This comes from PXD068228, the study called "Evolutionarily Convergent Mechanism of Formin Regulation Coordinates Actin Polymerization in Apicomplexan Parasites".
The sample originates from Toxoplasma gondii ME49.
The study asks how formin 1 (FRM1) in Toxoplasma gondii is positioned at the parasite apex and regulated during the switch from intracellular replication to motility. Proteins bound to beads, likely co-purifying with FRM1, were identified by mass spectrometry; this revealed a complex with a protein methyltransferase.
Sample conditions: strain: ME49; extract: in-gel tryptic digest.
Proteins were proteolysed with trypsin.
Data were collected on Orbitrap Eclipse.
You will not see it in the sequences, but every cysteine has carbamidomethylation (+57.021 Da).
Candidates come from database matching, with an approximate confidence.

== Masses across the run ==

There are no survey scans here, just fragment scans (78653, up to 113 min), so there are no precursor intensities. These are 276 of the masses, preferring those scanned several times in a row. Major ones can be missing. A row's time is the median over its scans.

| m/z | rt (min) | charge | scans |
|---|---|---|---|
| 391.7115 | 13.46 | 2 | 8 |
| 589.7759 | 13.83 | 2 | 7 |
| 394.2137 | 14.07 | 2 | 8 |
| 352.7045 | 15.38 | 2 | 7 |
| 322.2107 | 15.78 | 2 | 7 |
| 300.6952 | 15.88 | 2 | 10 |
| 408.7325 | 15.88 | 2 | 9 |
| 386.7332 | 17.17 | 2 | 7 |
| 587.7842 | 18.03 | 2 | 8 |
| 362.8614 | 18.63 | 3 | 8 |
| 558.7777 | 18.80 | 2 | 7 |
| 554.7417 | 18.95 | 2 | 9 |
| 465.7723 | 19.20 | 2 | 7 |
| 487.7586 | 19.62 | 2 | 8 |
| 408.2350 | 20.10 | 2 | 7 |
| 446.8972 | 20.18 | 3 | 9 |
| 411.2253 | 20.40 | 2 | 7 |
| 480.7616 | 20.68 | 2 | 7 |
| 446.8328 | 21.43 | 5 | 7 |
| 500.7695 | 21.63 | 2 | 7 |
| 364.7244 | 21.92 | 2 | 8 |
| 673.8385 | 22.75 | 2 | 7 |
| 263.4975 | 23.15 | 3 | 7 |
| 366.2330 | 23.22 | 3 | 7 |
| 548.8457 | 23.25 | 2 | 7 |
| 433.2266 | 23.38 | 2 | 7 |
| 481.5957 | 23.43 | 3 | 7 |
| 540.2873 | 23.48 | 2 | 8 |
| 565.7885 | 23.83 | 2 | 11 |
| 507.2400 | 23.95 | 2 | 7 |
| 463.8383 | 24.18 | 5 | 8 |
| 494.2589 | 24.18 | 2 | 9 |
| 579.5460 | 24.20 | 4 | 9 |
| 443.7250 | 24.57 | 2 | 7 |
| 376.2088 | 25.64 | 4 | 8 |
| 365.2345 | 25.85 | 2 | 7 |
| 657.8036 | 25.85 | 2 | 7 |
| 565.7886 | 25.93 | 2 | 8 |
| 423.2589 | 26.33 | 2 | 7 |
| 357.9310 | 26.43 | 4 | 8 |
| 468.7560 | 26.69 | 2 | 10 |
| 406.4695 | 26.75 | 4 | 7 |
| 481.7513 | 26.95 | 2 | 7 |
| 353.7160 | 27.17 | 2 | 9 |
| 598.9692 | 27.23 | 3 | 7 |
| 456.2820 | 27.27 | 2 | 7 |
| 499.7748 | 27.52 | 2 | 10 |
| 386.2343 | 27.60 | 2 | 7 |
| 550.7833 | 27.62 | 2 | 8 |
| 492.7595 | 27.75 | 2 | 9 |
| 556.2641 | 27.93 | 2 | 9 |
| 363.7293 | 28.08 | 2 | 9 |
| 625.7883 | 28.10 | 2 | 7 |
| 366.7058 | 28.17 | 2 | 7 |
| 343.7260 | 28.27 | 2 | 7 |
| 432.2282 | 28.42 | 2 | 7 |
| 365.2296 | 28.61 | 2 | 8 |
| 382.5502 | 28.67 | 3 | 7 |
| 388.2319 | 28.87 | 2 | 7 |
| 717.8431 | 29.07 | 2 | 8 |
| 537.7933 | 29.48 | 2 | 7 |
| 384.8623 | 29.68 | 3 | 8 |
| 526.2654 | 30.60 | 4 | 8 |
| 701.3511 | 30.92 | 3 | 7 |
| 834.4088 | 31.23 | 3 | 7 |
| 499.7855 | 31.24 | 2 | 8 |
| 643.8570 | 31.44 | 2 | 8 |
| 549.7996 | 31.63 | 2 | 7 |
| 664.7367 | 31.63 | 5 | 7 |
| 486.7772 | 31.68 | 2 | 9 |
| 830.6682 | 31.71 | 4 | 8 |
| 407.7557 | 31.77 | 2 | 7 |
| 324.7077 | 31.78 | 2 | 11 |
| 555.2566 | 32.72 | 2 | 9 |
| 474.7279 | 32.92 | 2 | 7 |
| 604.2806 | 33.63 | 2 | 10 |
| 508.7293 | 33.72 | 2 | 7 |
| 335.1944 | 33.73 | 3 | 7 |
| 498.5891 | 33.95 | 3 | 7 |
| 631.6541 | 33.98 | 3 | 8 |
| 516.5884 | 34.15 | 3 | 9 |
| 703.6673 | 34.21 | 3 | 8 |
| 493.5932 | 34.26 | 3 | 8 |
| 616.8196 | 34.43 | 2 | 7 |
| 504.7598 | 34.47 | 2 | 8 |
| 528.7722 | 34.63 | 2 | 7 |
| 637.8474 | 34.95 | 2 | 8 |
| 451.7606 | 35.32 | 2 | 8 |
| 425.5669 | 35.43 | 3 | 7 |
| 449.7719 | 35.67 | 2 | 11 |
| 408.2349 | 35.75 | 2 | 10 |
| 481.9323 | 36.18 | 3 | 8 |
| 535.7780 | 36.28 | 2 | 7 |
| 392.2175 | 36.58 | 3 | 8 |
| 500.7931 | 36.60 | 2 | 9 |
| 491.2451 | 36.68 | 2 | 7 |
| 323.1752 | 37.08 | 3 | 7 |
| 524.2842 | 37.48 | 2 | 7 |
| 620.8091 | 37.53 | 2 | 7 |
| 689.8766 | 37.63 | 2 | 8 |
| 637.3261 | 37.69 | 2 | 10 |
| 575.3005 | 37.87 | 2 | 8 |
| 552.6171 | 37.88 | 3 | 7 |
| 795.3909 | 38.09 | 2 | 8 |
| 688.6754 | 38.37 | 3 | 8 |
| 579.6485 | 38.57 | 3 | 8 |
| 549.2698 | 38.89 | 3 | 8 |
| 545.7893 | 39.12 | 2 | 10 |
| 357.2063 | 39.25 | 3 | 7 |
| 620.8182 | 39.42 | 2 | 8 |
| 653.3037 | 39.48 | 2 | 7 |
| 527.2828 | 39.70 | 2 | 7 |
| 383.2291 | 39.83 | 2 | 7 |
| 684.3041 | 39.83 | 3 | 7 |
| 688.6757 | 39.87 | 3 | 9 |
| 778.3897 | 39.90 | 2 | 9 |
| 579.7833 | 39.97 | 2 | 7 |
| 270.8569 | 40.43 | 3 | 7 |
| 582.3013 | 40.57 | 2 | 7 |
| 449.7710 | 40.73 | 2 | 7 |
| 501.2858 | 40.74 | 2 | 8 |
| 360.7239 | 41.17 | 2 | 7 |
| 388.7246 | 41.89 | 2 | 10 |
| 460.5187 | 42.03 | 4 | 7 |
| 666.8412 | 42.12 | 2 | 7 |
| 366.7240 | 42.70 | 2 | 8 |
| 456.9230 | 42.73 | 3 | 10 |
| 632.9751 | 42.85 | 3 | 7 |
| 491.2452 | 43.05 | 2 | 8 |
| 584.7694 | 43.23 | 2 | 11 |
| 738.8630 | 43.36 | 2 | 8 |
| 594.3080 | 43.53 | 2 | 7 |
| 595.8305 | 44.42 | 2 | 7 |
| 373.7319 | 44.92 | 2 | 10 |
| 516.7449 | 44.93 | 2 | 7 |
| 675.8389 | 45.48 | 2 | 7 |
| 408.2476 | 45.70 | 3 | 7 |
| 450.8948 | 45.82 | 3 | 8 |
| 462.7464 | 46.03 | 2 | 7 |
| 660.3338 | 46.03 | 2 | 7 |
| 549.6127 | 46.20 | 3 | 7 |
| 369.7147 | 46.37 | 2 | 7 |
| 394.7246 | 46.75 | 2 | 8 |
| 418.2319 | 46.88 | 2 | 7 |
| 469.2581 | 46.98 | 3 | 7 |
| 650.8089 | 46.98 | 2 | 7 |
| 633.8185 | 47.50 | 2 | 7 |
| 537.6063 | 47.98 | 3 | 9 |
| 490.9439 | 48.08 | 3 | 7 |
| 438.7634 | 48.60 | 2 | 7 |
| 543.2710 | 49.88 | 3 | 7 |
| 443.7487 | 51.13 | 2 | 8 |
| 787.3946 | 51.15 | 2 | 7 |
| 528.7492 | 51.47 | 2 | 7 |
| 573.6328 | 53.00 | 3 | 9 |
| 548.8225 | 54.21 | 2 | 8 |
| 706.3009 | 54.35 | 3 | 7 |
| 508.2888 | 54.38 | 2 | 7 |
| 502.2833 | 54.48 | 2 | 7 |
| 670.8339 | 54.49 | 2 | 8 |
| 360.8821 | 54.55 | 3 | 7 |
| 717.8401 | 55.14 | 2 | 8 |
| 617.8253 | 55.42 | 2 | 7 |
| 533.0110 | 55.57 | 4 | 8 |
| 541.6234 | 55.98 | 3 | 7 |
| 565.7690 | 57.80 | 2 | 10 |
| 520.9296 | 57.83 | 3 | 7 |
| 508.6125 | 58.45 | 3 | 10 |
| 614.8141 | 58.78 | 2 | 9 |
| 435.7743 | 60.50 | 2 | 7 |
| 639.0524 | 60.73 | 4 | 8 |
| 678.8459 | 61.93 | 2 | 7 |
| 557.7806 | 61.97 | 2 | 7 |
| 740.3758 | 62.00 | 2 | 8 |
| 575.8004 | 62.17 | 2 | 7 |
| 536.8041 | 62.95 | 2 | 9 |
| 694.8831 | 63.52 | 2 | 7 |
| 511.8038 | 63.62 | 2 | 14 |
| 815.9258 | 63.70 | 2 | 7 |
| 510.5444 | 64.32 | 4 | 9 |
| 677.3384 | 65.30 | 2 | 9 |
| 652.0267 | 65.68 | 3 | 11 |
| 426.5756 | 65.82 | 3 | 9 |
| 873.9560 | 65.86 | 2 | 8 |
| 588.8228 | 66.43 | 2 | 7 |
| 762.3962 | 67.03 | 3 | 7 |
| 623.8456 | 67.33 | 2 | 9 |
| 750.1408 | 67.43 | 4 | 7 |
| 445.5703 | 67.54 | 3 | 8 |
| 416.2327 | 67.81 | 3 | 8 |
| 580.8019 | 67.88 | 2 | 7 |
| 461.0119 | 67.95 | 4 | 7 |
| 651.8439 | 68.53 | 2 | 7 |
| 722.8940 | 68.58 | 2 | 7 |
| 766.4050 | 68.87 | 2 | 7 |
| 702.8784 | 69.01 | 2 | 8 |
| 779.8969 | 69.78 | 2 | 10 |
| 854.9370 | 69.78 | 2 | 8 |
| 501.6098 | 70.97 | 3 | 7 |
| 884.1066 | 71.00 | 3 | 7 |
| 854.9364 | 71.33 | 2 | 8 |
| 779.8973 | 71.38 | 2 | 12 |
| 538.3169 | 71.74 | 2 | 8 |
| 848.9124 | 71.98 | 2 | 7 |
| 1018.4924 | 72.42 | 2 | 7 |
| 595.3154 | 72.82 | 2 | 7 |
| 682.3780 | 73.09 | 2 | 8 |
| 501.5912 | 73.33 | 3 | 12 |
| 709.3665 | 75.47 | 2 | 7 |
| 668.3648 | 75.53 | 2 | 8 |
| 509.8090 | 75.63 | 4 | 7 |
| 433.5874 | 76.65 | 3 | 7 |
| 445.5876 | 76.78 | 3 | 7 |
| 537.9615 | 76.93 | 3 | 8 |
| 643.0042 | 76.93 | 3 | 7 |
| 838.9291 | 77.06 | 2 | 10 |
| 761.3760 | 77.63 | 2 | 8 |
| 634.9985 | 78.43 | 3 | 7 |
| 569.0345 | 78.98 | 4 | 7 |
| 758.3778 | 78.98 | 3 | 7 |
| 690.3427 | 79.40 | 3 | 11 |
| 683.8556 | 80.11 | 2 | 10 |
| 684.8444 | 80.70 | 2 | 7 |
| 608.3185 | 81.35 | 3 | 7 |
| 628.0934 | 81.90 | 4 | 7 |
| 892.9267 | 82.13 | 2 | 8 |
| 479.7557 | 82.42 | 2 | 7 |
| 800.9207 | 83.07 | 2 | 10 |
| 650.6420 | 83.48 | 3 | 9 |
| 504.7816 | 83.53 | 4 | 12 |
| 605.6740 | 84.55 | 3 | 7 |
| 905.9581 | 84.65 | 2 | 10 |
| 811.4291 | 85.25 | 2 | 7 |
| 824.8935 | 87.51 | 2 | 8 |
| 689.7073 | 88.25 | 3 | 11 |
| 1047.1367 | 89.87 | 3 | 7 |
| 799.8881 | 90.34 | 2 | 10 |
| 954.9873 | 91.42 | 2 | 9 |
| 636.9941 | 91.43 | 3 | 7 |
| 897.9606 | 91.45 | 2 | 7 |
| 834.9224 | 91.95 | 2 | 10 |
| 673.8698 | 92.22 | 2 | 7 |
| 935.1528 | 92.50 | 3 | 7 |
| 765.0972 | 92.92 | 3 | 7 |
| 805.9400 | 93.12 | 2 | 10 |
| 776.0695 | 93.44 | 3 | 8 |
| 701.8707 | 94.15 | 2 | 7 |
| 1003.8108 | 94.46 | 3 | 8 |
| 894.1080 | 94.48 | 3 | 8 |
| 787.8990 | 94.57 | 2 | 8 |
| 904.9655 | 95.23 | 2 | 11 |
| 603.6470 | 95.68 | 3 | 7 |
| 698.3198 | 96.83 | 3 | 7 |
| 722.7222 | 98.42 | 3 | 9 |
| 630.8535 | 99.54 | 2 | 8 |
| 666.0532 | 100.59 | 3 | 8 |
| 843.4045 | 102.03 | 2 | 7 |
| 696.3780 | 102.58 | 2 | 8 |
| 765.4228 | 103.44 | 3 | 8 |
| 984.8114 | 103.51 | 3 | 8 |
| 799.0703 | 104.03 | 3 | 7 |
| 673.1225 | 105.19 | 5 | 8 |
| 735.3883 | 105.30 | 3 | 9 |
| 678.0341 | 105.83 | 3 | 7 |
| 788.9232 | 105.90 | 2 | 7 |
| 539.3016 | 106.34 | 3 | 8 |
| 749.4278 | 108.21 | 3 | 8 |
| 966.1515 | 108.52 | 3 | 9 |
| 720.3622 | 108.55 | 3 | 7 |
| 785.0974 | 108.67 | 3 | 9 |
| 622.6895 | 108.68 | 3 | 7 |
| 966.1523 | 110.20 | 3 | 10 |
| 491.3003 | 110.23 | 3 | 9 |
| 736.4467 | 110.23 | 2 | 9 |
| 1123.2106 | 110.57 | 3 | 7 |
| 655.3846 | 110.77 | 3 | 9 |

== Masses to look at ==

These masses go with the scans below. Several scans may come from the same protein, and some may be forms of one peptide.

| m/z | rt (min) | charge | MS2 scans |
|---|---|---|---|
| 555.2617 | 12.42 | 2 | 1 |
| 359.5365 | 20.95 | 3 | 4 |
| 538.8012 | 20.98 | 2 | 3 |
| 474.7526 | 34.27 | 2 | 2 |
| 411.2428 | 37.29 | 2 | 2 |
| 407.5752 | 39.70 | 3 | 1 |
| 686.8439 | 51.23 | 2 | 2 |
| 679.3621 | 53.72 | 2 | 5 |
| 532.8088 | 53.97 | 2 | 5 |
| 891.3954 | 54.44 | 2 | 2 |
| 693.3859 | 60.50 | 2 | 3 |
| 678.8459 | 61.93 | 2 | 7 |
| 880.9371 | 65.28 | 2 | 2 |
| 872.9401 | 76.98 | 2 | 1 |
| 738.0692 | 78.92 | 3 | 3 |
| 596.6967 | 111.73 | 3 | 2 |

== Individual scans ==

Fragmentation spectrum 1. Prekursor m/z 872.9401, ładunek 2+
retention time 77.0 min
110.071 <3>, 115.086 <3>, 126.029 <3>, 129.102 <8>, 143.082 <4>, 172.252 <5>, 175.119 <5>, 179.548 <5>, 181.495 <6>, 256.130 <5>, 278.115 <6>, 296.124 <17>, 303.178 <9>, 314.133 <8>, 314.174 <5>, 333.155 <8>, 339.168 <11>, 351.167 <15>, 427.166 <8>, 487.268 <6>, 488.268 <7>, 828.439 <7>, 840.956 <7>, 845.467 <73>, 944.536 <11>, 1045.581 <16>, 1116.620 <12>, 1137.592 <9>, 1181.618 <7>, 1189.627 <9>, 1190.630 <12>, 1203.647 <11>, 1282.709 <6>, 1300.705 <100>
Peptide matches:
1. EPSMPSATVPGLQFQR (99%)
From: K Homology domain-containing protein (TGRH88_030080, A0A7J6K9D9)
Fragment annotation: 175.12 y1, 256.13 internal-PSA, 296.12 b3-H2O, 303.18 y2, 314.13 b3, 427.17 b4-H2O, 828.44 y7-NH3, 845.47 y7, 944.54 y8, 1045.58 y9, 1116.62 y10, 1203.65 y11, 1282.71 y12-H2O, 1300.71 y12

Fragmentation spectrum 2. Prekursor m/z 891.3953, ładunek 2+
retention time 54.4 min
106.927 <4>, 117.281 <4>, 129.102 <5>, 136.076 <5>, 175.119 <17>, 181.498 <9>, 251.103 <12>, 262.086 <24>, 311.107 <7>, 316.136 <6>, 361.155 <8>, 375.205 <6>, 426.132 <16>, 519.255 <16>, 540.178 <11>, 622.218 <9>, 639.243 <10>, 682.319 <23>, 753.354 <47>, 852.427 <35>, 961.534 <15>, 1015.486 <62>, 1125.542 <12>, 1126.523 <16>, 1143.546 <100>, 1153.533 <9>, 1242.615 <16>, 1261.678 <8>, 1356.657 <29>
Peptide matches:
1. DYM(+15.99)NVQYVAYSQER (99%)
From: K Homology domain-containing protein (TGRH88_030080, A0A7J6K9D9)
Fragment annotation: 136.08 imm. Y, 175.12 y1, 251.10 a2, 262.09 internal-M(+15.99)N, 311.11 internal-YM(+15.99), 361.16 internal-M(+15.99)NV, 426.13 b3, 519.26 y4, 540.18 b4, 622.22 b5-NH3, 639.24 b5, 682.32 y5, 753.35 y6, 852.43 y7, 1015.49 y8, 1125.54 y9-H2O, 1126.52 y9-NH3, 1143.55 y9, 1242.62 y10, 1356.66 y11

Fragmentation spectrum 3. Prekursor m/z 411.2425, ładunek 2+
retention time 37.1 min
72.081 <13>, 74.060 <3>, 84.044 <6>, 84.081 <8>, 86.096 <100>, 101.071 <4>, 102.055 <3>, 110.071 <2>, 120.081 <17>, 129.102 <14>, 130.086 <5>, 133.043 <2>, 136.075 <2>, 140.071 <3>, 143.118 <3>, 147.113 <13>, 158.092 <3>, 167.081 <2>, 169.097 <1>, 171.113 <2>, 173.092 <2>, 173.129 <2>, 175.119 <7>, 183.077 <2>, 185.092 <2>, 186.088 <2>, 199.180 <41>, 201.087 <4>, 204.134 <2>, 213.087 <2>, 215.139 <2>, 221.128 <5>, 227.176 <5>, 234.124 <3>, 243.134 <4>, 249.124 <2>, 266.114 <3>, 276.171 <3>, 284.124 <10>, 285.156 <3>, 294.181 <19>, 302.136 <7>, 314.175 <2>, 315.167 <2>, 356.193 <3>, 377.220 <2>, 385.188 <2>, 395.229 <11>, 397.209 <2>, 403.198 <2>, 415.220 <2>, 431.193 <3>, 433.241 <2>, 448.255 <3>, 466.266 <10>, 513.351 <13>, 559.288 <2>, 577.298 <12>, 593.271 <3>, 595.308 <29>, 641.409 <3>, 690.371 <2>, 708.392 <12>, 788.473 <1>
Peptide matches:
1. LIEATFK (99%)
From: K Homology domain-containing protein (TGRH88_030080, A0A7J6K9D9)
Fragment annotation: 74.06 imm. T, 84.04 imm. E-H2O, 84.08 imm. K-NH3, 86.10 imm. L/I, 102.06 imm. E, 120.08 imm. F, 129.10 y1-H2O, 130.09 y1-NH3, 147.11 y1, 173.09 internal-AT, 183.08 internal-EA-H2O, 199.18 a2, 201.09 internal-EA, 215.14 internal-IE-CO, 221.13 internal-TF-CO, 227.18 b2, 243.13 internal-IE, 249.12 internal-TF, 276.17 y2-H2O, 284.12 internal-EAT-H2O, 294.18 y2, 302.14 internal-EAT, 377.22 y3-H2O, 395.23 y3, 415.22 internal-IEAT, 448.26 y4-H2O, 466.27 y4, 577.30 y5-H2O, 595.31 y5, 708.39 y6
Probable second peptide in the scan: NAVAVALCTQGK/3 at m/z 411.22, with 186.09 b2, 204.13 y2, 285.16 b3, 356.19 b4, 433.24 y4, 593.27 y5

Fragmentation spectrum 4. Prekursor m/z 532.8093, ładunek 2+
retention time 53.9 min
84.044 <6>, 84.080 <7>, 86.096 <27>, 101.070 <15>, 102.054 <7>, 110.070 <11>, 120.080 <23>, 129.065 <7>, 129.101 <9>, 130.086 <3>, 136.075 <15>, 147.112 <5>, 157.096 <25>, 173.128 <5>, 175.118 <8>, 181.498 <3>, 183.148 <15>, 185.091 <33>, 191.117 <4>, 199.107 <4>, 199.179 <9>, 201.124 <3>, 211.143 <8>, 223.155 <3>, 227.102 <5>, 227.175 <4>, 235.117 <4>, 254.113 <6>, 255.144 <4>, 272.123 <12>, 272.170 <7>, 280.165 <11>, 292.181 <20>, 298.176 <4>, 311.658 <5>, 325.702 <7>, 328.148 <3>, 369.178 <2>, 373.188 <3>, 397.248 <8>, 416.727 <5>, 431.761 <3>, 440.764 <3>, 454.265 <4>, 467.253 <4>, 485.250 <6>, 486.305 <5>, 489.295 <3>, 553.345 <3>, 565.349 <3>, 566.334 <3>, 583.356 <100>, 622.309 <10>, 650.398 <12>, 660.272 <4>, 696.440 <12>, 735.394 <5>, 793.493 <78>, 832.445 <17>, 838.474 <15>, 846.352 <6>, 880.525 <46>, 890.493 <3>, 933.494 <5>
Peptide matches:
1. SPSPLPTIPR (99%)
From: K Homology domain-containing protein (TGRH88_030080, A0A7J6K9D9)
Fragment annotation: 86.10 imm. L/I, 157.10 a2, 175.12 y1, 183.15 internal-PL-CO, 185.09 b2, 199.11 internal-PT, 211.14 internal-PL, 254.11 b3-H2O, 255.14 y2-NH3, 272.12 b3, 272.17 y2, 280.17 internal-SPL-H2O, 292.18 y5++, 298.18 internal-SPL, 369.18 b4, 397.25 y7++, 431.76 y8-H2O++, 440.76 y8++, 486.31 y4, 489.30 y9++, 565.35 y5-H2O, 566.33 y5-NH3, 583.36 y5, 696.44 y6, 793.49 y7, 880.53 y8, 890.49 b9

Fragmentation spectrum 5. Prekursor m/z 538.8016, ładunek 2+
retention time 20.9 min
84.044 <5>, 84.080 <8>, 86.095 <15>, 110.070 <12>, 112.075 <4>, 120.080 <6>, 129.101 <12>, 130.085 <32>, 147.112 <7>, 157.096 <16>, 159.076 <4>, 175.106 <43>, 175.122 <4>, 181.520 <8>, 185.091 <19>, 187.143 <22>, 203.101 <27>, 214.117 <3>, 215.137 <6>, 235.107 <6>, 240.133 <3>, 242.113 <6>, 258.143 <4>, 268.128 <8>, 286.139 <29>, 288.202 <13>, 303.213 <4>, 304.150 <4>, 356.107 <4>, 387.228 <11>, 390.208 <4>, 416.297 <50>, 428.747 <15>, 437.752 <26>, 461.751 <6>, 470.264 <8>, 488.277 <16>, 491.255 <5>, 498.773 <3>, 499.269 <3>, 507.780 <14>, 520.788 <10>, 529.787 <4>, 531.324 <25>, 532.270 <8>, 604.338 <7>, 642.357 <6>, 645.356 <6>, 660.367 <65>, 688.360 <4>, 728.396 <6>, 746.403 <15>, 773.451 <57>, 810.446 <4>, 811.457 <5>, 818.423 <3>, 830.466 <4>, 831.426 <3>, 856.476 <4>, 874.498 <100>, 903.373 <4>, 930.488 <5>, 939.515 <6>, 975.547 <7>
Peptide matches:
1. TTTLEDLRK (99%)
From: K Homology domain-containing protein (TGRH88_030080, A0A7J6K9D9)
Fragment annotation: 84.04 imm. E-H2O, 84.08 imm. K-NH3, 86.10 imm. L/I, 129.10 y1-H2O, 130.09 y1-NH3, 147.11 y1, 175.11 a2, 185.09 b2-H2O, 187.14 internal-TL-CO, 203.10 b2, 215.14 internal-TL, 286.14 b3-H2O, 303.21 y2, 304.15 b3, 387.23 y6++, 416.30 y3, 428.75 y7-H2O++, 437.75 y7++, 488.28 y8++, 531.32 y4, 642.36 y5-H2O, 660.37 y5, 773.45 y6, 874.50 y7, 930.49 b8, 975.55 y8

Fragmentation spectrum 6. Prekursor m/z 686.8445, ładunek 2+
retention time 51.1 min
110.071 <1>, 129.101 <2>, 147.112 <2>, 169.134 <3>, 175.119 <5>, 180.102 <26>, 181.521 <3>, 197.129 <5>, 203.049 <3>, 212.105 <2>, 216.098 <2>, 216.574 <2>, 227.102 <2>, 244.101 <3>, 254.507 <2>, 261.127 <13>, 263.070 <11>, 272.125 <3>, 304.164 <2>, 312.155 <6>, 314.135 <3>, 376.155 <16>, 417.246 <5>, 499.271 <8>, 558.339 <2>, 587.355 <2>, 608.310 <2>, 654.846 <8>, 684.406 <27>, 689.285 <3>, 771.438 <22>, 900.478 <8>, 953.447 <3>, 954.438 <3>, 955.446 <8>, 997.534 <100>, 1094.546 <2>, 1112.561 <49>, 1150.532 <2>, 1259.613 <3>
Peptide matches:
1. IM(+15.99)DPESPGILER (99%)
From: K Homology domain-containing protein (TGRH88_030080, A0A7J6K9D9)
Fragment annotation: 175.12 y1, 197.13 b2-CH4SO, 227.10 internal-PE, 261.13 b2, 263.07 internal-M(+15.99)D, 304.16 y2, 312.16 b3-CH4SO, 314.14 internal-PES, 376.16 b3, 417.25 y3, 499.27 y9++, 587.36 y5, 654.85 precursor-CH4SO++, 684.41 y6, 689.29 b6, 771.44 y7, 900.48 y8, 997.53 y9, 1094.55 y10-H2O, 1112.56 y10, 1259.61 y11

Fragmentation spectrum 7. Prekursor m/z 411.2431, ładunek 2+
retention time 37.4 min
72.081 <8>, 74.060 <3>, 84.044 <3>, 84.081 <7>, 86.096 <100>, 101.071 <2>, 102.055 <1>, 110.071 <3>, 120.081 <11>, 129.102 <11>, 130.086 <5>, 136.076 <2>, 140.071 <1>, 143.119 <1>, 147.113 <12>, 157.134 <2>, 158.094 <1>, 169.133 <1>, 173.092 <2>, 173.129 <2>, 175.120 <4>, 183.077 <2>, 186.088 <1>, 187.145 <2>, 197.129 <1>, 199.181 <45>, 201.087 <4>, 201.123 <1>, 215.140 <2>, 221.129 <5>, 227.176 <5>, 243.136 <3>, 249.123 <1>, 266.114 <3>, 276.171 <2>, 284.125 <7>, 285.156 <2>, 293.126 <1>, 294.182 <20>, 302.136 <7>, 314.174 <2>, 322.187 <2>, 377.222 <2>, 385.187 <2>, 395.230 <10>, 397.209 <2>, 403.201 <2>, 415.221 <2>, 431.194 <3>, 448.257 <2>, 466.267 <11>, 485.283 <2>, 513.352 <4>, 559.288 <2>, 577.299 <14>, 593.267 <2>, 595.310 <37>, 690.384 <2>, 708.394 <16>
The same precursor as scan 3 and at about the same time. The peaks in common include scan 3's b2, y1, y2, y3, y4, y5 and y6.
Peptide matches:
1. LIEATFK (99%)
From: K Homology domain-containing protein (TGRH88_030080, A0A7J6K9D9)
Fragment annotation: 74.06 imm. T, 84.04 imm. E-H2O, 84.08 imm. K-NH3, 86.10 imm. L/I, 102.06 imm. E, 120.08 imm. F, 129.10 y1-H2O, 130.09 y1-NH3, 147.11 y1, 173.09 internal-AT, 183.08 internal-EA-H2O, 199.18 a2, 201.09 internal-EA, 215.14 internal-IE-CO, 221.13 internal-TF-CO, 227.18 b2, 243.14 internal-IE, 249.12 internal-TF, 276.17 y2-H2O, 284.13 internal-EAT-H2O, 294.18 y2, 302.14 internal-EAT, 314.17 internal-IEA, 377.22 y3-H2O, 395.23 y3, 415.22 internal-IEAT, 448.26 y4-H2O, 466.27 y4, 577.30 y5-H2O, 595.31 y5, 690.38 y6-H2O, 708.39 y6

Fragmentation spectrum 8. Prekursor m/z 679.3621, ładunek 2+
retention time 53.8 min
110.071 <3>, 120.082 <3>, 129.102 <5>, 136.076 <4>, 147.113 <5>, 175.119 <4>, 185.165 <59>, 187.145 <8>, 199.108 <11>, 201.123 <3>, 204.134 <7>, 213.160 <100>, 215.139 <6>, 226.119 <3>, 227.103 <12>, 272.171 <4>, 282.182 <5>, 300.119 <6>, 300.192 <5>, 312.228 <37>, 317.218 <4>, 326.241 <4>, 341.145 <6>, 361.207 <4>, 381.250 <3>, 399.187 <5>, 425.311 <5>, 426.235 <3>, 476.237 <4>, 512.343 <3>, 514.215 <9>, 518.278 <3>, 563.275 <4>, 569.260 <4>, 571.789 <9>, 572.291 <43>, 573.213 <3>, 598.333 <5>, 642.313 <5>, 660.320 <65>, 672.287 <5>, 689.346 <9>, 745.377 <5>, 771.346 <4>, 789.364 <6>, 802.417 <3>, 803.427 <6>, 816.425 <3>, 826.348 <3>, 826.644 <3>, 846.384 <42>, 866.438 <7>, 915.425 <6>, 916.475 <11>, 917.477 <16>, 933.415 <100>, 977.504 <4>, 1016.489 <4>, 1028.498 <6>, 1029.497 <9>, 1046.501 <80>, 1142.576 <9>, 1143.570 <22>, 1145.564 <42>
Peptide matches:
1. VLVLSGEPSDVDK (99%)
From: K Homology domain-containing protein (TGRH88_030080, A0A7J6K9D9)
Fragment annotation: 129.10 y1-H2O, 147.11 y1, 185.17 a2, 199.11 internal-EP-CO, 201.12 internal-LS, 213.16 b2, 227.10 internal-EP, 282.18 internal-VLS-H2O, 300.12 internal-PSD, 300.19 internal-VLS, 312.23 b3, 326.24 internal-LVL, 361.21 y3, 399.19 internal-PSDV, 425.31 b4, 476.24 y4, 512.34 b5, 514.22 internal-PSDVD, 642.31 y6-H2O, 660.32 y6, 771.35 y7-H2O, 789.36 y7, 846.38 y8, 933.42 y9, 1028.50 y10-H2O, 1046.50 y10, 1145.56 y11
Probable second peptide in the scan: LTPENIDEQLGK/2 at m/z 678.85, with 204.13 y2, 215.14 b2, 317.22 y3, 689.35 y6, 916.48 y8, 1142.58 y10

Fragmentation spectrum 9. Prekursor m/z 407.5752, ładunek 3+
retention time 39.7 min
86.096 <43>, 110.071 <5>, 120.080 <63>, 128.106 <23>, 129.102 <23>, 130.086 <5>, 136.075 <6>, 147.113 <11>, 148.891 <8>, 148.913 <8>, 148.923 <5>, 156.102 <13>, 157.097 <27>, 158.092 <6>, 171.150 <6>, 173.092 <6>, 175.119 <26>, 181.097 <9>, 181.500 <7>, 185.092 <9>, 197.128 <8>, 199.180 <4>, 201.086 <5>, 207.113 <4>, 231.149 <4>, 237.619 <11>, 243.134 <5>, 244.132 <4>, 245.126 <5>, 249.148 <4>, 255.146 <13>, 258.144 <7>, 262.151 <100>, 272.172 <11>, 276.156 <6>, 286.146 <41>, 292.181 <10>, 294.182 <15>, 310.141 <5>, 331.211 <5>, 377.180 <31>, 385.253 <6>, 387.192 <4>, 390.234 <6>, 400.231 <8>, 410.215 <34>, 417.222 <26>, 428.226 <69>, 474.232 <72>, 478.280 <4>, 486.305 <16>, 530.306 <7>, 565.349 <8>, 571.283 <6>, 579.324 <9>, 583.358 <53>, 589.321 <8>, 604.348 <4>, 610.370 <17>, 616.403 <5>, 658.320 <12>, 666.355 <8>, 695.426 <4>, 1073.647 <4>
Relative to scan 4, this peptide measures about 156.10 Da heavier. The peaks in common include scan 4's y1, y2, y4, y5 and y5++. Shifted by that mass: scan 4's b3 to 428.23 (b4 here).
Peptide matches:
1. RSPSPLPTIPR (99%)
From: K Homology domain-containing protein (TGRH88_030080, A0A7J6K9D9)
Fragment annotation: 86.10 imm. L/I, 158.09 y1-NH3, 175.12 y1, 255.15 y2-NH3, 272.17 y2, 292.18 y5++, 294.18 y8+++, 385.25 y3, 400.23 a4, 410.22 b4-H2O, 428.23 b4, 486.31 y4, 565.35 y5-H2O, 583.36 y5

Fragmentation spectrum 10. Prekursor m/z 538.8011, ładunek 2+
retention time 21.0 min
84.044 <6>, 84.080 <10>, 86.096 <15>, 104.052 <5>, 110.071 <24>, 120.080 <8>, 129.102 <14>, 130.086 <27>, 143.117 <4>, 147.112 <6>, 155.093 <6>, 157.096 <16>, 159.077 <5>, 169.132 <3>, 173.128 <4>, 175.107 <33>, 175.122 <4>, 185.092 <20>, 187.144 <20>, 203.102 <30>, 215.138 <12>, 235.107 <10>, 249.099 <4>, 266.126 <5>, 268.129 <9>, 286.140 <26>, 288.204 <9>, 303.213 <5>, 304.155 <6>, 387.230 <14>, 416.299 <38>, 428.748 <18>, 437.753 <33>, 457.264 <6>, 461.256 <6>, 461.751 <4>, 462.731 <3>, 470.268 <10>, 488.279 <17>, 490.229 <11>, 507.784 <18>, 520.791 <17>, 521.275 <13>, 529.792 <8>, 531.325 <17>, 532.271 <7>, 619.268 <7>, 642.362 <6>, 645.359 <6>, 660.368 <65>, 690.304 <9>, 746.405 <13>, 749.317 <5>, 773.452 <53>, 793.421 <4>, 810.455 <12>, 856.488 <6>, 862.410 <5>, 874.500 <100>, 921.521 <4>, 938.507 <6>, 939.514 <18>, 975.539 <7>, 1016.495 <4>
Same precursor as scan 5 and at about the same time. Recurring here: that scan's y4, y5, y6, y6++, y7, y7++, y8 and y8++.
Peptide matches:
1. TTTLEDLRK (99%)
From: K Homology domain-containing protein (TGRH88_030080, A0A7J6K9D9)
Fragment annotation: 84.04 imm. E-H2O, 84.08 imm. K-NH3, 86.10 imm. L/I, 129.10 y1-H2O, 130.09 y1-NH3, 147.11 y1, 175.11 a2, 185.09 b2-H2O, 187.14 internal-TL-CO, 203.10 b2, 215.14 internal-TL, 286.14 b3-H2O, 303.21 y2, 387.23 y6++, 416.30 y3, 428.75 y7-H2O++, 437.75 y7++, 488.28 y8++, 529.79 precursor-H2O++, 531.33 y4, 642.36 y5-H2O, 660.37 y5, 773.45 y6, 856.49 y7-H2O, 874.50 y7, 975.54 y8

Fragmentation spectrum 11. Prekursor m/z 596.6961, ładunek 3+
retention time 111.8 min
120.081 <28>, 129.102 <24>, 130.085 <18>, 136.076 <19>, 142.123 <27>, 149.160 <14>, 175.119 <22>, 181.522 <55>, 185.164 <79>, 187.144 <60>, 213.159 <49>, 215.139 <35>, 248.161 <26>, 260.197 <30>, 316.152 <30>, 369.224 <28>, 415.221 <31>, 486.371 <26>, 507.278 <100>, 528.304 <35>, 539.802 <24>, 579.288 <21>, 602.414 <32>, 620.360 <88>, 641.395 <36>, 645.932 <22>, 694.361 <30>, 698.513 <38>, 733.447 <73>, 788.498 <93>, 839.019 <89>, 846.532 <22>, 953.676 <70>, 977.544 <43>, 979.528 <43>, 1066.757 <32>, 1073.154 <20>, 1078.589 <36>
Peptide matches:
1. IVISDLVTTLLLGTTTK (99%)
From: K Homology domain-containing protein (TGRH88_030080, A0A7J6K9D9)
Fragment annotation: 129.10 y1-H2O, 130.09 y1-NH3, 185.16 a2, 213.16 b2, 248.16 y2, 316.15 internal-ISD, 415.22 internal-VISD, 507.28 y5, 528.30 b5, 620.36 y6, 733.45 y7, 846.53 y8

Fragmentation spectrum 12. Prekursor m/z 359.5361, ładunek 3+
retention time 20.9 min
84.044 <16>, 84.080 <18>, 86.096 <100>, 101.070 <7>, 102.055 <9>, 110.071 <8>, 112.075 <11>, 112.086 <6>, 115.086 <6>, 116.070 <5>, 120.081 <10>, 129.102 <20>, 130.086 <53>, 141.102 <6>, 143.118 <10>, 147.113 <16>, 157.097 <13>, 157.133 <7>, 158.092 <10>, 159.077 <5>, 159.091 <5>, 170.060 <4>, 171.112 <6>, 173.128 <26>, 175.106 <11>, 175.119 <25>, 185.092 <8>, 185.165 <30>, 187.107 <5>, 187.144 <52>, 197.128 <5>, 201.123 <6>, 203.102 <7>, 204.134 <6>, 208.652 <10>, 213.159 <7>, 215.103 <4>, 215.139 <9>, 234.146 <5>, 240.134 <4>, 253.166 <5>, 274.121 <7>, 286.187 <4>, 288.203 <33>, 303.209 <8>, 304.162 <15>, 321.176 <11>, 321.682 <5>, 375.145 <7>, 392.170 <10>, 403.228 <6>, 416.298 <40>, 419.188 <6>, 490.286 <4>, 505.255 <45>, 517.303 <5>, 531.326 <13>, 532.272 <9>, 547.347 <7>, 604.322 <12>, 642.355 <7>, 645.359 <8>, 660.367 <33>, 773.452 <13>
The same neutral mass as scan 10, in a different charge state and at about the same time. Recurring here: that scan's b2, y1, y3, y4, y5 and y6.
Peptide matches:
1. TTTLEDLRK (99%)
From: K Homology domain-containing protein (TGRH88_030080, A0A7J6K9D9)
Fragment annotation: 84.04 imm. E-H2O, 84.08 imm. K-NH3, 86.10 imm. L/I, 102.06 imm. E, 112.09 imm. R-NH3, 129.10 y1-H2O, 130.09 y1-NH3, 147.11 y1, 175.11 a2, 185.09 b2-H2O, 203.10 b2, 208.65 y3++, 286.19 y2-NH3, 321.68 y5-H2O++, 416.30 y3, 531.33 y4, 642.36 y5-H2O, 660.37 y5, 773.45 y6

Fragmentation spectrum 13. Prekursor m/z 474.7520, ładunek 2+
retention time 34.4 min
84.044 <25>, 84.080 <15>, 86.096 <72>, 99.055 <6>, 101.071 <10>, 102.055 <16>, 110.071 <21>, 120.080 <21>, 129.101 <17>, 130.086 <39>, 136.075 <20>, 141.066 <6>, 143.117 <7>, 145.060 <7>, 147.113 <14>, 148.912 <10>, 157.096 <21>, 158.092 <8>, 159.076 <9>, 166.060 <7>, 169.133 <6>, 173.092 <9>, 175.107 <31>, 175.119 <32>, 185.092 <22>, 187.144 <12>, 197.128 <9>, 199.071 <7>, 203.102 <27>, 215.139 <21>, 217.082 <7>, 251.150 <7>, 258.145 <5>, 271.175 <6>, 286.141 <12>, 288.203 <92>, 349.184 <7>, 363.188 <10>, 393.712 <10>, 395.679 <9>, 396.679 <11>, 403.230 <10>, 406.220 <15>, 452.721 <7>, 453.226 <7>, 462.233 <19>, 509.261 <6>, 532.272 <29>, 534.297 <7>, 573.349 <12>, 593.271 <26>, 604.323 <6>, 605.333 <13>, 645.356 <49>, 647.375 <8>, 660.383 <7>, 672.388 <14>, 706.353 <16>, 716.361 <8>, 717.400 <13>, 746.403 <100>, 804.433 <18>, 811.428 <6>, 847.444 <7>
Against scan 12, this peptide measures about 128.10 Da lighter. Shared peaks include scan 12's b2. Moved by the same mass: that scan's y3 to 288.20 (y2 here), y4 to 403.23 (y3 here), y5 to 532.27 (y4 here), y6 to 645.36 (y5 here).
Peptide matches:
1. TTTLEDLR (99%)
From: K Homology domain-containing protein (TGRH88_030080, A0A7J6K9D9)
Fragment annotation: 84.04 imm. E-H2O, 86.10 imm. L/I, 102.06 imm. E, 158.09 y1-NH3, 175.11 a2, 175.12 y1, 185.09 b2-H2O, 187.14 internal-TL-CO, 197.13 internal-TL-H2O, 203.10 b2, 215.14 internal-TL, 271.18 y2-NH3, 286.14 b3-H2O, 288.20 y2, 403.23 y3, 532.27 y4, 645.36 y5, 746.40 y6, 847.44 y7

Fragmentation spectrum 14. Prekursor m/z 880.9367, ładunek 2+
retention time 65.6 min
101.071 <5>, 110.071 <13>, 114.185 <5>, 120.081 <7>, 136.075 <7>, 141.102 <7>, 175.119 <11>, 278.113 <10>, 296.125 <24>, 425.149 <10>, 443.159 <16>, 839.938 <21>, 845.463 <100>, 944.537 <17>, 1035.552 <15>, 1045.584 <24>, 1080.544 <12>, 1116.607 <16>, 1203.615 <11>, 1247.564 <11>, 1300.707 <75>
Compared with scan 1, this peptide measures about 15.99 Da heavier. Recurring here: that scan's y1, y7, y8, y9, y10 and y12.
Peptide matches:
1. EPSM(+15.99)PSATVPGLQFQR (90%)
From: K Homology domain-containing protein (TGRH88_030080, A0A7J6K9D9)
Fragment annotation: 101.07 imm. Q, 120.08 imm. F, 175.12 y1, 296.13 b3-H2O, 443.16 b4-H2O, 845.46 y7, 944.54 y8, 1045.58 y9, 1116.61 y10, 1300.71 y12

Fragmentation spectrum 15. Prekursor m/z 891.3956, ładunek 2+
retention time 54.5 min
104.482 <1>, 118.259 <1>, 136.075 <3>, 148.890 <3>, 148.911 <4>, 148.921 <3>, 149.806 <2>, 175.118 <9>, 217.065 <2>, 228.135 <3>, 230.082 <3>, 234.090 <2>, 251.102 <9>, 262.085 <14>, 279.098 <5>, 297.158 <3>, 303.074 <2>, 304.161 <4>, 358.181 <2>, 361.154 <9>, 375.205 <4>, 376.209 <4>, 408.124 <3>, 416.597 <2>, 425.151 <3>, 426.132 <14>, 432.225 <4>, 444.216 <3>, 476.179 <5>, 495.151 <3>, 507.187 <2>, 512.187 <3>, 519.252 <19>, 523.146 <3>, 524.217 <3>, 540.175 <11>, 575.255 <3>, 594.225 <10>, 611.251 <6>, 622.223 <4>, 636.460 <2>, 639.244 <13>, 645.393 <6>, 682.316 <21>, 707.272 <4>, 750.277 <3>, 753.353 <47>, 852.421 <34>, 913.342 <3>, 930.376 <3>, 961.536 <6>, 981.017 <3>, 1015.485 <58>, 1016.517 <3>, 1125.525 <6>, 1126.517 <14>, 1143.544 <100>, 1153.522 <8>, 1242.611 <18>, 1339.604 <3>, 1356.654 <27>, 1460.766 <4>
Same precursor as scan 2 and at about the same time. The peaks in common include that scan's y4, y5, y6, y7, y8, y9, y10 and y11.
Peptide matches:
1. DYM(+15.99)NVQYVAYSQER (99%)
From: K Homology domain-containing protein (TGRH88_030080, A0A7J6K9D9)
Fragment annotation: 136.08 imm. Y, 175.12 y1, 228.14 internal-VQ, 234.09 internal-M(+15.99)N-CO, 251.10 a2, 262.09 internal-M(+15.99)N, 279.10 b2, 304.16 y2, 361.15 internal-M(+15.99)NV, 408.12 b3-H2O, 425.15 internal-YM(+15.99)N, 426.13 b3, 432.23 y3, 476.18 b4-CH4SO, 519.25 y4, 523.15 b4-NH3, 524.22 internal-YM(+15.99)NV, 540.18 b4, 611.25 a5, 622.22 b5-NH3, 639.24 b5, 682.32 y5, 750.28 b6-NH3, 753.35 y6, 852.42 y7, 913.34 b7-NH3, 1015.49 y8, 1125.53 y9-H2O, 1126.52 y9-NH3, 1143.54 y9, 1242.61 y10, 1356.65 y11

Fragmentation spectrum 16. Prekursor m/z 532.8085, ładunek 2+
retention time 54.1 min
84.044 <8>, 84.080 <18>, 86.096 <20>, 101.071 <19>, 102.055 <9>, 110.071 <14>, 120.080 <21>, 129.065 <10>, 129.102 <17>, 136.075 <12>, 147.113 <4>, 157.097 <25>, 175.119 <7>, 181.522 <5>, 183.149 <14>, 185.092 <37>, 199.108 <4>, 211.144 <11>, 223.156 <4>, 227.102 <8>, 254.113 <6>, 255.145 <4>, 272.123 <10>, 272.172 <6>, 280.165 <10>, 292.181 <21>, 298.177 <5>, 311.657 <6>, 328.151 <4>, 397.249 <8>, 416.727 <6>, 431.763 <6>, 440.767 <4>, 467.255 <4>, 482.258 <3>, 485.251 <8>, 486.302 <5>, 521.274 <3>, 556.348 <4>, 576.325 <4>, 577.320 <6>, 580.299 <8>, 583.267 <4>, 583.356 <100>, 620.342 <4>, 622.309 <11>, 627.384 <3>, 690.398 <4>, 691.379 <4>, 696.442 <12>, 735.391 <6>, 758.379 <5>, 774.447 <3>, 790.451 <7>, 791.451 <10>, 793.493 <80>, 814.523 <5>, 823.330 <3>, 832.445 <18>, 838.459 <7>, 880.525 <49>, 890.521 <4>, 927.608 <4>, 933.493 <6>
Same precursor as scan 4 and at about the same time. The peaks in common include that scan's y4, y5, y5++, y6, y7, y7++, y8 and y8++.
Peptide matches:
1. SPSPLPTIPR (99%)
From: K Homology domain-containing protein (TGRH88_030080, A0A7J6K9D9)
Fragment annotation: 86.10 imm. L/I, 157.10 a2, 175.12 y1, 183.15 internal-PL-CO, 185.09 b2, 199.11 internal-PT, 211.14 internal-PL, 254.11 b3-H2O, 255.15 y2-NH3, 272.12 b3, 272.17 y2, 280.17 internal-SPL-H2O, 292.18 y5++, 298.18 internal-SPL, 397.25 y7++, 431.76 y8-H2O++, 440.77 y8++, 482.26 b5, 486.30 y4, 583.36 y5, 696.44 y6, 793.49 y7, 880.53 y8

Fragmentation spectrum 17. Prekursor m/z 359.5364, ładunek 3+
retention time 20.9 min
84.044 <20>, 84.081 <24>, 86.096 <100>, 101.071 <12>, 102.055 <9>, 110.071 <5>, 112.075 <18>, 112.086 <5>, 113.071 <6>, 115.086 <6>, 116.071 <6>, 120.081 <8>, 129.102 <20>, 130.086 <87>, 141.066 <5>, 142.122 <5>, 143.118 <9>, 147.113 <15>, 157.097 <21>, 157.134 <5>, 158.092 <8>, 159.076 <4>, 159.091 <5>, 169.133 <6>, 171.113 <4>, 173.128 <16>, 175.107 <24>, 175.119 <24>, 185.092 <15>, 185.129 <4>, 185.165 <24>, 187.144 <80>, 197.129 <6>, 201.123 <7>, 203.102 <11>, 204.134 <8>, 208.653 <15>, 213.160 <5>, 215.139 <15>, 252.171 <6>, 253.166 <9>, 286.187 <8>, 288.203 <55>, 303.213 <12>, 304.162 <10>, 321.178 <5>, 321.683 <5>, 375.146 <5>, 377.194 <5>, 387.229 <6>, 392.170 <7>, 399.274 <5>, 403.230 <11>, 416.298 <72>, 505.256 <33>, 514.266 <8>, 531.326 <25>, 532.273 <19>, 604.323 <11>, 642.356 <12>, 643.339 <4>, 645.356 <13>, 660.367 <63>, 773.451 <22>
The same neutral mass as scan 10, in a different charge state and at about the same time. Shared peaks include that scan's b2, y1, y2, y3, y4, y5, y6 and y6++.
Peptide matches:
1. TTTLEDLRK (99%)
From: K Homology domain-containing protein (TGRH88_030080, A0A7J6K9D9)
Fragment annotation: 84.04 imm. E-H2O, 84.08 imm. K-NH3, 86.10 imm. L/I, 102.06 imm. E, 112.09 imm. R-NH3, 129.10 y1-H2O, 130.09 y1-NH3, 147.11 y1, 175.11 a2, 185.09 b2-H2O, 187.14 internal-TL-CO, 197.13 internal-TL-H2O, 203.10 b2, 208.65 y3++, 215.14 internal-TL, 286.19 y2-NH3, 303.21 y2, 321.68 y5-H2O++, 387.23 y6++, 399.27 y3-NH3, 416.30 y3, 514.27 internal-EDLR, 531.33 y4, 642.36 y5-H2O, 643.34 y5-NH3, 660.37 y5, 773.45 y6

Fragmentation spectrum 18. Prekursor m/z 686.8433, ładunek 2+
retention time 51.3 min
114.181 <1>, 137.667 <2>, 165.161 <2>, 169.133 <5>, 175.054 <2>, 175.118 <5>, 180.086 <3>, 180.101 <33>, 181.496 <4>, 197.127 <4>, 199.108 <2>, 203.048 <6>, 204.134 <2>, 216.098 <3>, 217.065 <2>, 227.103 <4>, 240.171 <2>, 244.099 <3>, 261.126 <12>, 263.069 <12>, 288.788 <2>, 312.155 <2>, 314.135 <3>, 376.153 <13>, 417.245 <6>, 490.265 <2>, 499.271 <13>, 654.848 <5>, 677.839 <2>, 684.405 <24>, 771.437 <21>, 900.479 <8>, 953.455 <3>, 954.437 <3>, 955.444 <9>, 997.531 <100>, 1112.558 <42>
The same precursor as scan 6 and at about the same time. Shared peaks include that scan's y1, y3, y6, y7, y8, y9, y9++ and y10.
Peptide matches:
1. IM(+15.99)DPESPGILER (99%)
From: K Homology domain-containing protein (TGRH88_030080, A0A7J6K9D9)
Fragment annotation: 175.12 y1, 197.13 b2-CH4SO, 199.11 internal-PE-CO, 227.10 internal-PE, 261.13 b2, 263.07 internal-M(+15.99)D, 312.16 b3-CH4SO, 314.14 internal-PES, 376.15 b3, 417.25 y3, 490.27 y9-H2O++, 499.27 y9++, 654.85 precursor-CH4SO++, 677.84 precursor-H2O++, 684.41 y6, 771.44 y7, 900.48 y8, 997.53 y9, 1112.56 y10

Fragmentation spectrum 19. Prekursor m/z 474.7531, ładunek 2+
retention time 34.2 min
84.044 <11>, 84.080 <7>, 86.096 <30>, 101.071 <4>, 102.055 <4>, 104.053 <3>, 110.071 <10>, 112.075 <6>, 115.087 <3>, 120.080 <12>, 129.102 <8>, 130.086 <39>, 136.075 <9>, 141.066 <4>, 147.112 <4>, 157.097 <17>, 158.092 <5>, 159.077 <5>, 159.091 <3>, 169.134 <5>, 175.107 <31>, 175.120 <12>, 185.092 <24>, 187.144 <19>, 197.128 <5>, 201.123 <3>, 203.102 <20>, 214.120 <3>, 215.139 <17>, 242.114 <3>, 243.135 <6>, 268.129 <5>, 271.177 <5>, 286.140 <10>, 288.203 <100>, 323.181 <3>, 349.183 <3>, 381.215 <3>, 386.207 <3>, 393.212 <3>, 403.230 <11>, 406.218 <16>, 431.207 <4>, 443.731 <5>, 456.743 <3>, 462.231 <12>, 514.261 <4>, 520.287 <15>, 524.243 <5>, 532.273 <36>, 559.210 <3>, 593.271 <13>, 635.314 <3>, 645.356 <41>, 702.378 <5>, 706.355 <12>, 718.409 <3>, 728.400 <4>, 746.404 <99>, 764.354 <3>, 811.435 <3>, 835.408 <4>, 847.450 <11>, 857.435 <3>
Same precursor as scan 13 and at about the same time. Recurring here: scan 13's b2, y1, y2, y3, y4, y5, y6 and y7.
Peptide matches:
1. TTTLEDLR (99%)
From: K Homology domain-containing protein (TGRH88_030080, A0A7J6K9D9)
Fragment annotation: 84.04 imm. E-H2O, 86.10 imm. L/I, 102.06 imm. E, 158.09 y1-NH3, 175.11 a2, 175.12 y1, 185.09 b2-H2O, 187.14 internal-TL-CO, 197.13 internal-TL-H2O, 203.10 b2, 215.14 internal-TL, 243.14 internal-LE, 271.18 y2-NH3, 286.14 b3-H2O, 288.20 y2, 323.18 y5++, 386.21 y3-NH3, 403.23 y3, 514.26 y4-H2O, 532.27 y4, 645.36 y5, 728.40 y6-H2O, 746.40 y6, 847.45 y7

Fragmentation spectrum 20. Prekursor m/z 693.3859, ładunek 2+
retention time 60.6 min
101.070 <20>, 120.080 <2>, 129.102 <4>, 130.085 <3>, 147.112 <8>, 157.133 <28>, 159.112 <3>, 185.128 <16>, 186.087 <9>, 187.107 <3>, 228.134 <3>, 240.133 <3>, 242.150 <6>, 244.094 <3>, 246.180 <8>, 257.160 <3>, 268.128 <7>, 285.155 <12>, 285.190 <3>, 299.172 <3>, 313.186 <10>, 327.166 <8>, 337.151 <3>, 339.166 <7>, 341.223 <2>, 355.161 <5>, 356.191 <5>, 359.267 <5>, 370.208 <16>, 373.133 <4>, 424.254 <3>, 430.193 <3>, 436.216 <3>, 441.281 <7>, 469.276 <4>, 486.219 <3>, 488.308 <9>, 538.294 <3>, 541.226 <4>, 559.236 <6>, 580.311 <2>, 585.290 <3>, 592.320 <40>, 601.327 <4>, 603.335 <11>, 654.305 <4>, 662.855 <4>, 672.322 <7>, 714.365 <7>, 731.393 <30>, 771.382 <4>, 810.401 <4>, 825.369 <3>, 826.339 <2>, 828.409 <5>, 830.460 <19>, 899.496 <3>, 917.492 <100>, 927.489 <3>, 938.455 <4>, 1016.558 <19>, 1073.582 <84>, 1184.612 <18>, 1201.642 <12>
Peptide matches:
1. ALQGVSVQDELVK (99%)
From: K Homology domain-containing protein (TGRH88_030080, A0A7J6K9D9)
Fragment annotation: 101.07 imm. Q, 129.10 y1-H2O, 130.09 y1-NH3, 147.11 y1, 157.13 a2, 159.11 internal-VS-CO, 185.13 b2, 186.09 internal-QG, 187.11 internal-VS, 228.13 internal-VQ, 242.15 internal-LQ, 244.09 internal-QD, 246.18 y2, 285.16 internal-QGV, 285.19 a3, 299.17 internal-LQG, 313.19 b3, 359.27 y3, 370.21 b4, 373.13 internal-QDE, 430.19 internal-SVQD, 441.28 a5, 469.28 b5, 486.22 internal-QDEL, 488.31 y4, 538.29 b6-H2O, 592.32 y11-H2O++, 601.33 y11++, 603.34 y5, 714.37 y6-NH3, 731.39 y6, 830.46 y7, 917.49 y8, 1016.56 y9, 1073.58 y10, 1184.61 y11-NH3, 1201.64 y11

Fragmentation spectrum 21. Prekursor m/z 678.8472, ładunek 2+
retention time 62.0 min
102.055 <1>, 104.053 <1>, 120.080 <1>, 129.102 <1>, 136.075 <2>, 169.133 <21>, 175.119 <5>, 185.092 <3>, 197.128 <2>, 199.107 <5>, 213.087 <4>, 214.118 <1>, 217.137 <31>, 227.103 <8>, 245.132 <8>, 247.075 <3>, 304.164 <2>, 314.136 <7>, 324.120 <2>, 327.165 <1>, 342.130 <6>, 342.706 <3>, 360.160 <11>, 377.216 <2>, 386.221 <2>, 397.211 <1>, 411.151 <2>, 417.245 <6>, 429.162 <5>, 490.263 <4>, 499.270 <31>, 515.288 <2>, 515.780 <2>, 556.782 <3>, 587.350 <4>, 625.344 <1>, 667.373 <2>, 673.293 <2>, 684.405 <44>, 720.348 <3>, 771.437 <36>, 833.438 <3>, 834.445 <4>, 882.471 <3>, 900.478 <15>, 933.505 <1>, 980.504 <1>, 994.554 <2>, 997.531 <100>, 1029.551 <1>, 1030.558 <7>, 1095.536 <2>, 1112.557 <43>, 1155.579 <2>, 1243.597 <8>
Against scan 18, the neutral mass is about 15.99 Da lighter. Recurring here: scan 18's y1, y3, y6, y7, y8, y9, y9++ and y10. Shifted by that mass: scan 18's b2 to 245.13, b3 to 360.16.
Peptide matches:
1. IMDPESPGILER (99%)
From: K Homology domain-containing protein (TGRH88_030080, A0A7J6K9D9)
Fragment annotation: 102.06 imm. E, 104.05 imm. M, 175.12 y1, 185.09 internal-SP, 199.11 internal-PE-CO, 213.09 internal-DP, 217.14 a2, 227.10 internal-PE, 245.13 b2, 247.08 internal-MD, 304.16 y2, 314.14 internal-PES, 324.12 internal-DPE-H2O, 342.13 internal-DPE, 342.71 y6++, 360.16 b3, 377.22 y7-H2O++, 386.22 y7++, 417.25 y3, 429.16 internal-DPES, 490.26 y9-H2O++, 499.27 y9++, 556.78 y10++, 587.35 y5, 667.37 y6-NH3, 673.29 b6, 684.41 y6, 771.44 y7, 882.47 y8-H2O, 900.48 y8, 980.50 y9-NH3, 997.53 y9, 1095.54 y10-NH3, 1112.56 y10, 1243.60 y11

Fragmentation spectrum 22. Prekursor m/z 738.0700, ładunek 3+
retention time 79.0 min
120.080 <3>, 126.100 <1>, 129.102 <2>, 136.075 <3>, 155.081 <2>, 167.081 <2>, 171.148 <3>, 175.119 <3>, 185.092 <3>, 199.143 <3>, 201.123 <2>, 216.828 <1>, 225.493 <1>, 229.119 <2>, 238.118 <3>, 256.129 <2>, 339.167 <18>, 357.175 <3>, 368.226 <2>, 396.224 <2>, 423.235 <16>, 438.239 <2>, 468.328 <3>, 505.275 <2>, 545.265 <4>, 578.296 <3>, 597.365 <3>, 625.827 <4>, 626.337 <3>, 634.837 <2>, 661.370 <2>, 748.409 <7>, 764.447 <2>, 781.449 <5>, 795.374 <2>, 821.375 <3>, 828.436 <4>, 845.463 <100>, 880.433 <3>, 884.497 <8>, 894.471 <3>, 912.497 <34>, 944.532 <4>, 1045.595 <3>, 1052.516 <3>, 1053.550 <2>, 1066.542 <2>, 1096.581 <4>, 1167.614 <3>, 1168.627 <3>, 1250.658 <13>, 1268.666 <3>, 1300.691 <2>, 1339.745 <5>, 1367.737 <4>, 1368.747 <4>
Compared with scan 1, this peptide measures about 467.32 Da heavier. The peaks in common include that scan's y1, y7, y8, y9 and y12. Shifted by that mass: scan 1's b3 to 781.45 (b7 here).
Peptide matches:
1. VVIREPSMPSATVPGLQFQR (99%)
From: K Homology domain-containing protein (TGRH88_030080, A0A7J6K9D9)
Fragment annotation: 120.08 imm. F, 155.08 internal-PG, 167.08 internal-PS-H2O, 171.15 a2, 175.12 y1, 185.09 internal-PS, 199.14 b2, 201.12 internal-TV, 238.12 internal-PSA-H2O, 256.13 internal-PSA, 357.18 internal-PSAT, 396.22 internal-PGLQ, 423.24 y7++, 468.33 b4, 505.28 b9++, 578.30 y4, 597.37 b5, 625.83 b12-H2O++, 634.84 b12++, 748.41 y6, 781.45 b7, 828.44 y7-NH3, 845.46 y7, 884.50 a8, 912.50 b8, 944.53 y8, 1045.60 y9, 1096.58 b10, 1167.61 b11, 1168.63 b11 13C, 1250.66 b12-H2O, 1268.67 b12, 1300.69 y12, 1339.75 a13, 1367.74 b13, 1368.75 b13 13C

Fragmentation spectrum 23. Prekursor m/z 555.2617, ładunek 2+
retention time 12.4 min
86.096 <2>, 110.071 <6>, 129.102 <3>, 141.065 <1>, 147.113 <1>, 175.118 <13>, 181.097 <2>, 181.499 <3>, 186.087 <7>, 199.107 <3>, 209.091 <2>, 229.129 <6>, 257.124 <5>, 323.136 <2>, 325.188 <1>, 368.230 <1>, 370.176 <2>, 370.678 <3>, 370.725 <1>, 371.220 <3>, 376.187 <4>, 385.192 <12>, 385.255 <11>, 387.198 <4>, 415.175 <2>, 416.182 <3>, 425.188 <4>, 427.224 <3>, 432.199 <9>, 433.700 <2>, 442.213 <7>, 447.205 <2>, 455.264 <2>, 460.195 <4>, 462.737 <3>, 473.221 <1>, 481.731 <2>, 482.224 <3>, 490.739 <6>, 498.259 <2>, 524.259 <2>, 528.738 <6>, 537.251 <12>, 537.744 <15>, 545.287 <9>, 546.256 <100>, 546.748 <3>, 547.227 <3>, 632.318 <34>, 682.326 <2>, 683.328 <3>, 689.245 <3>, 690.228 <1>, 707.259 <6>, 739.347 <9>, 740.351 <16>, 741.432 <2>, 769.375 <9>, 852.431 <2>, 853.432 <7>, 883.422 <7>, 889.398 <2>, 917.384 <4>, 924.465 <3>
Peptide matches:
1. EPNHSCPLR (99%)
From: K Homology domain-containing protein (TGRH88_030080, A0A7J6K9D9)
Fragment annotation: 86.10 imm. L/I, 110.07 imm. H, 175.12 y1, 199.11 a2, 209.09 b2-H2O, 323.14 b3-H2O, 368.23 y3-NH3, 376.19 y6-H2O++, 385.19 y6++, 385.26 y3, 433.70 y7-NH3++, 442.21 y7++, 460.20 b4-H2O, 481.73 y8-H2O++, 482.22 y8-NH3++, 490.74 y8++, 545.29 y4, 546.26 precursor-H2O++, 546.75 precursor-NH3++, 547.23 b5-H2O, 632.32 y5, 707.26 b6-H2O, 769.38 y6, 883.42 y7, 917.38 b8-H2O
Probable second peptide in the scan: GGAALGGTHPDR/2 at m/z 554.78, with 186.09 b3, 257.12 b4, 387.20 y3, 524.26 y4, 682.33 y6, 739.35 y7, 852.43 y8

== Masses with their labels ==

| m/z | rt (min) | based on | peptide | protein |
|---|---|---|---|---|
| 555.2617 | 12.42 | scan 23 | EPNHSCPLR | K Homology domain-containing protein (A0A7J6K9D9) |
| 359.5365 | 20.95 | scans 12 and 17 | TTTLEDLRK | K Homology domain-containing protein (A0A7J6K9D9) |
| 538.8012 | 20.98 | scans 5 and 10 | TTTLEDLRK | K Homology domain-containing protein (A0A7J6K9D9) |
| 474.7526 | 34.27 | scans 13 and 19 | TTTLEDLR | K Homology domain-containing protein (A0A7J6K9D9) |
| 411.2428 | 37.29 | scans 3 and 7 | LIEATFK | K Homology domain-containing protein (A0A7J6K9D9) |
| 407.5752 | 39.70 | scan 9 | RSPSPLPTIPR | K Homology domain-containing protein (A0A7J6K9D9) |
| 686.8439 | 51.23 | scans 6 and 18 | IM(+15.99)DPESPGILER | K Homology domain-containing protein (A0A7J6K9D9) |
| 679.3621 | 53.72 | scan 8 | VLVLSGEPSDVDK | K Homology domain-containing protein (A0A7J6K9D9) |
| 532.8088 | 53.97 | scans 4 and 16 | SPSPLPTIPR | K Homology domain-containing protein (A0A7J6K9D9) |
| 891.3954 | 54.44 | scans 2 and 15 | DYM(+15.99)NVQYVAYSQER | K Homology domain-containing protein (A0A7J6K9D9) |
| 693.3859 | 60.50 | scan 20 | ALQGVSVQDELVK | K Homology domain-containing protein (A0A7J6K9D9) |
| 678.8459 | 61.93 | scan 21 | IMDPESPGILER | K Homology domain-containing protein (A0A7J6K9D9) |
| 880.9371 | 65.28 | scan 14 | EPSM(+15.99)PSATVPGLQFQR | K Homology domain-containing protein (A0A7J6K9D9) |
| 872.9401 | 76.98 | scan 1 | EPSMPSATVPGLQFQR | K Homology domain-containing protein (A0A7J6K9D9) |
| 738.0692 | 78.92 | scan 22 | VVIREPSMPSATVPGLQFQR | K Homology domain-containing protein (A0A7J6K9D9) |
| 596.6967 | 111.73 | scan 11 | IVISDLVTTLLLGTTTK | K Homology domain-containing protein (A0A7J6K9D9) |

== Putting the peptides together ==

- Scans 1, 2, 3, 4, 5, 6, 7, 8, 9, 10, 11, 12, 13, 14, 15, 16, 17, 18, 19, 20, 21, 22 and 23: 13 peptides of K Homology domain-containing protein (TGRH88_030080, A0A7J6K9D9). These scans cover residues 559-567, 619-632, 637-680, 703-735 and 740-764 of its 1275 residues.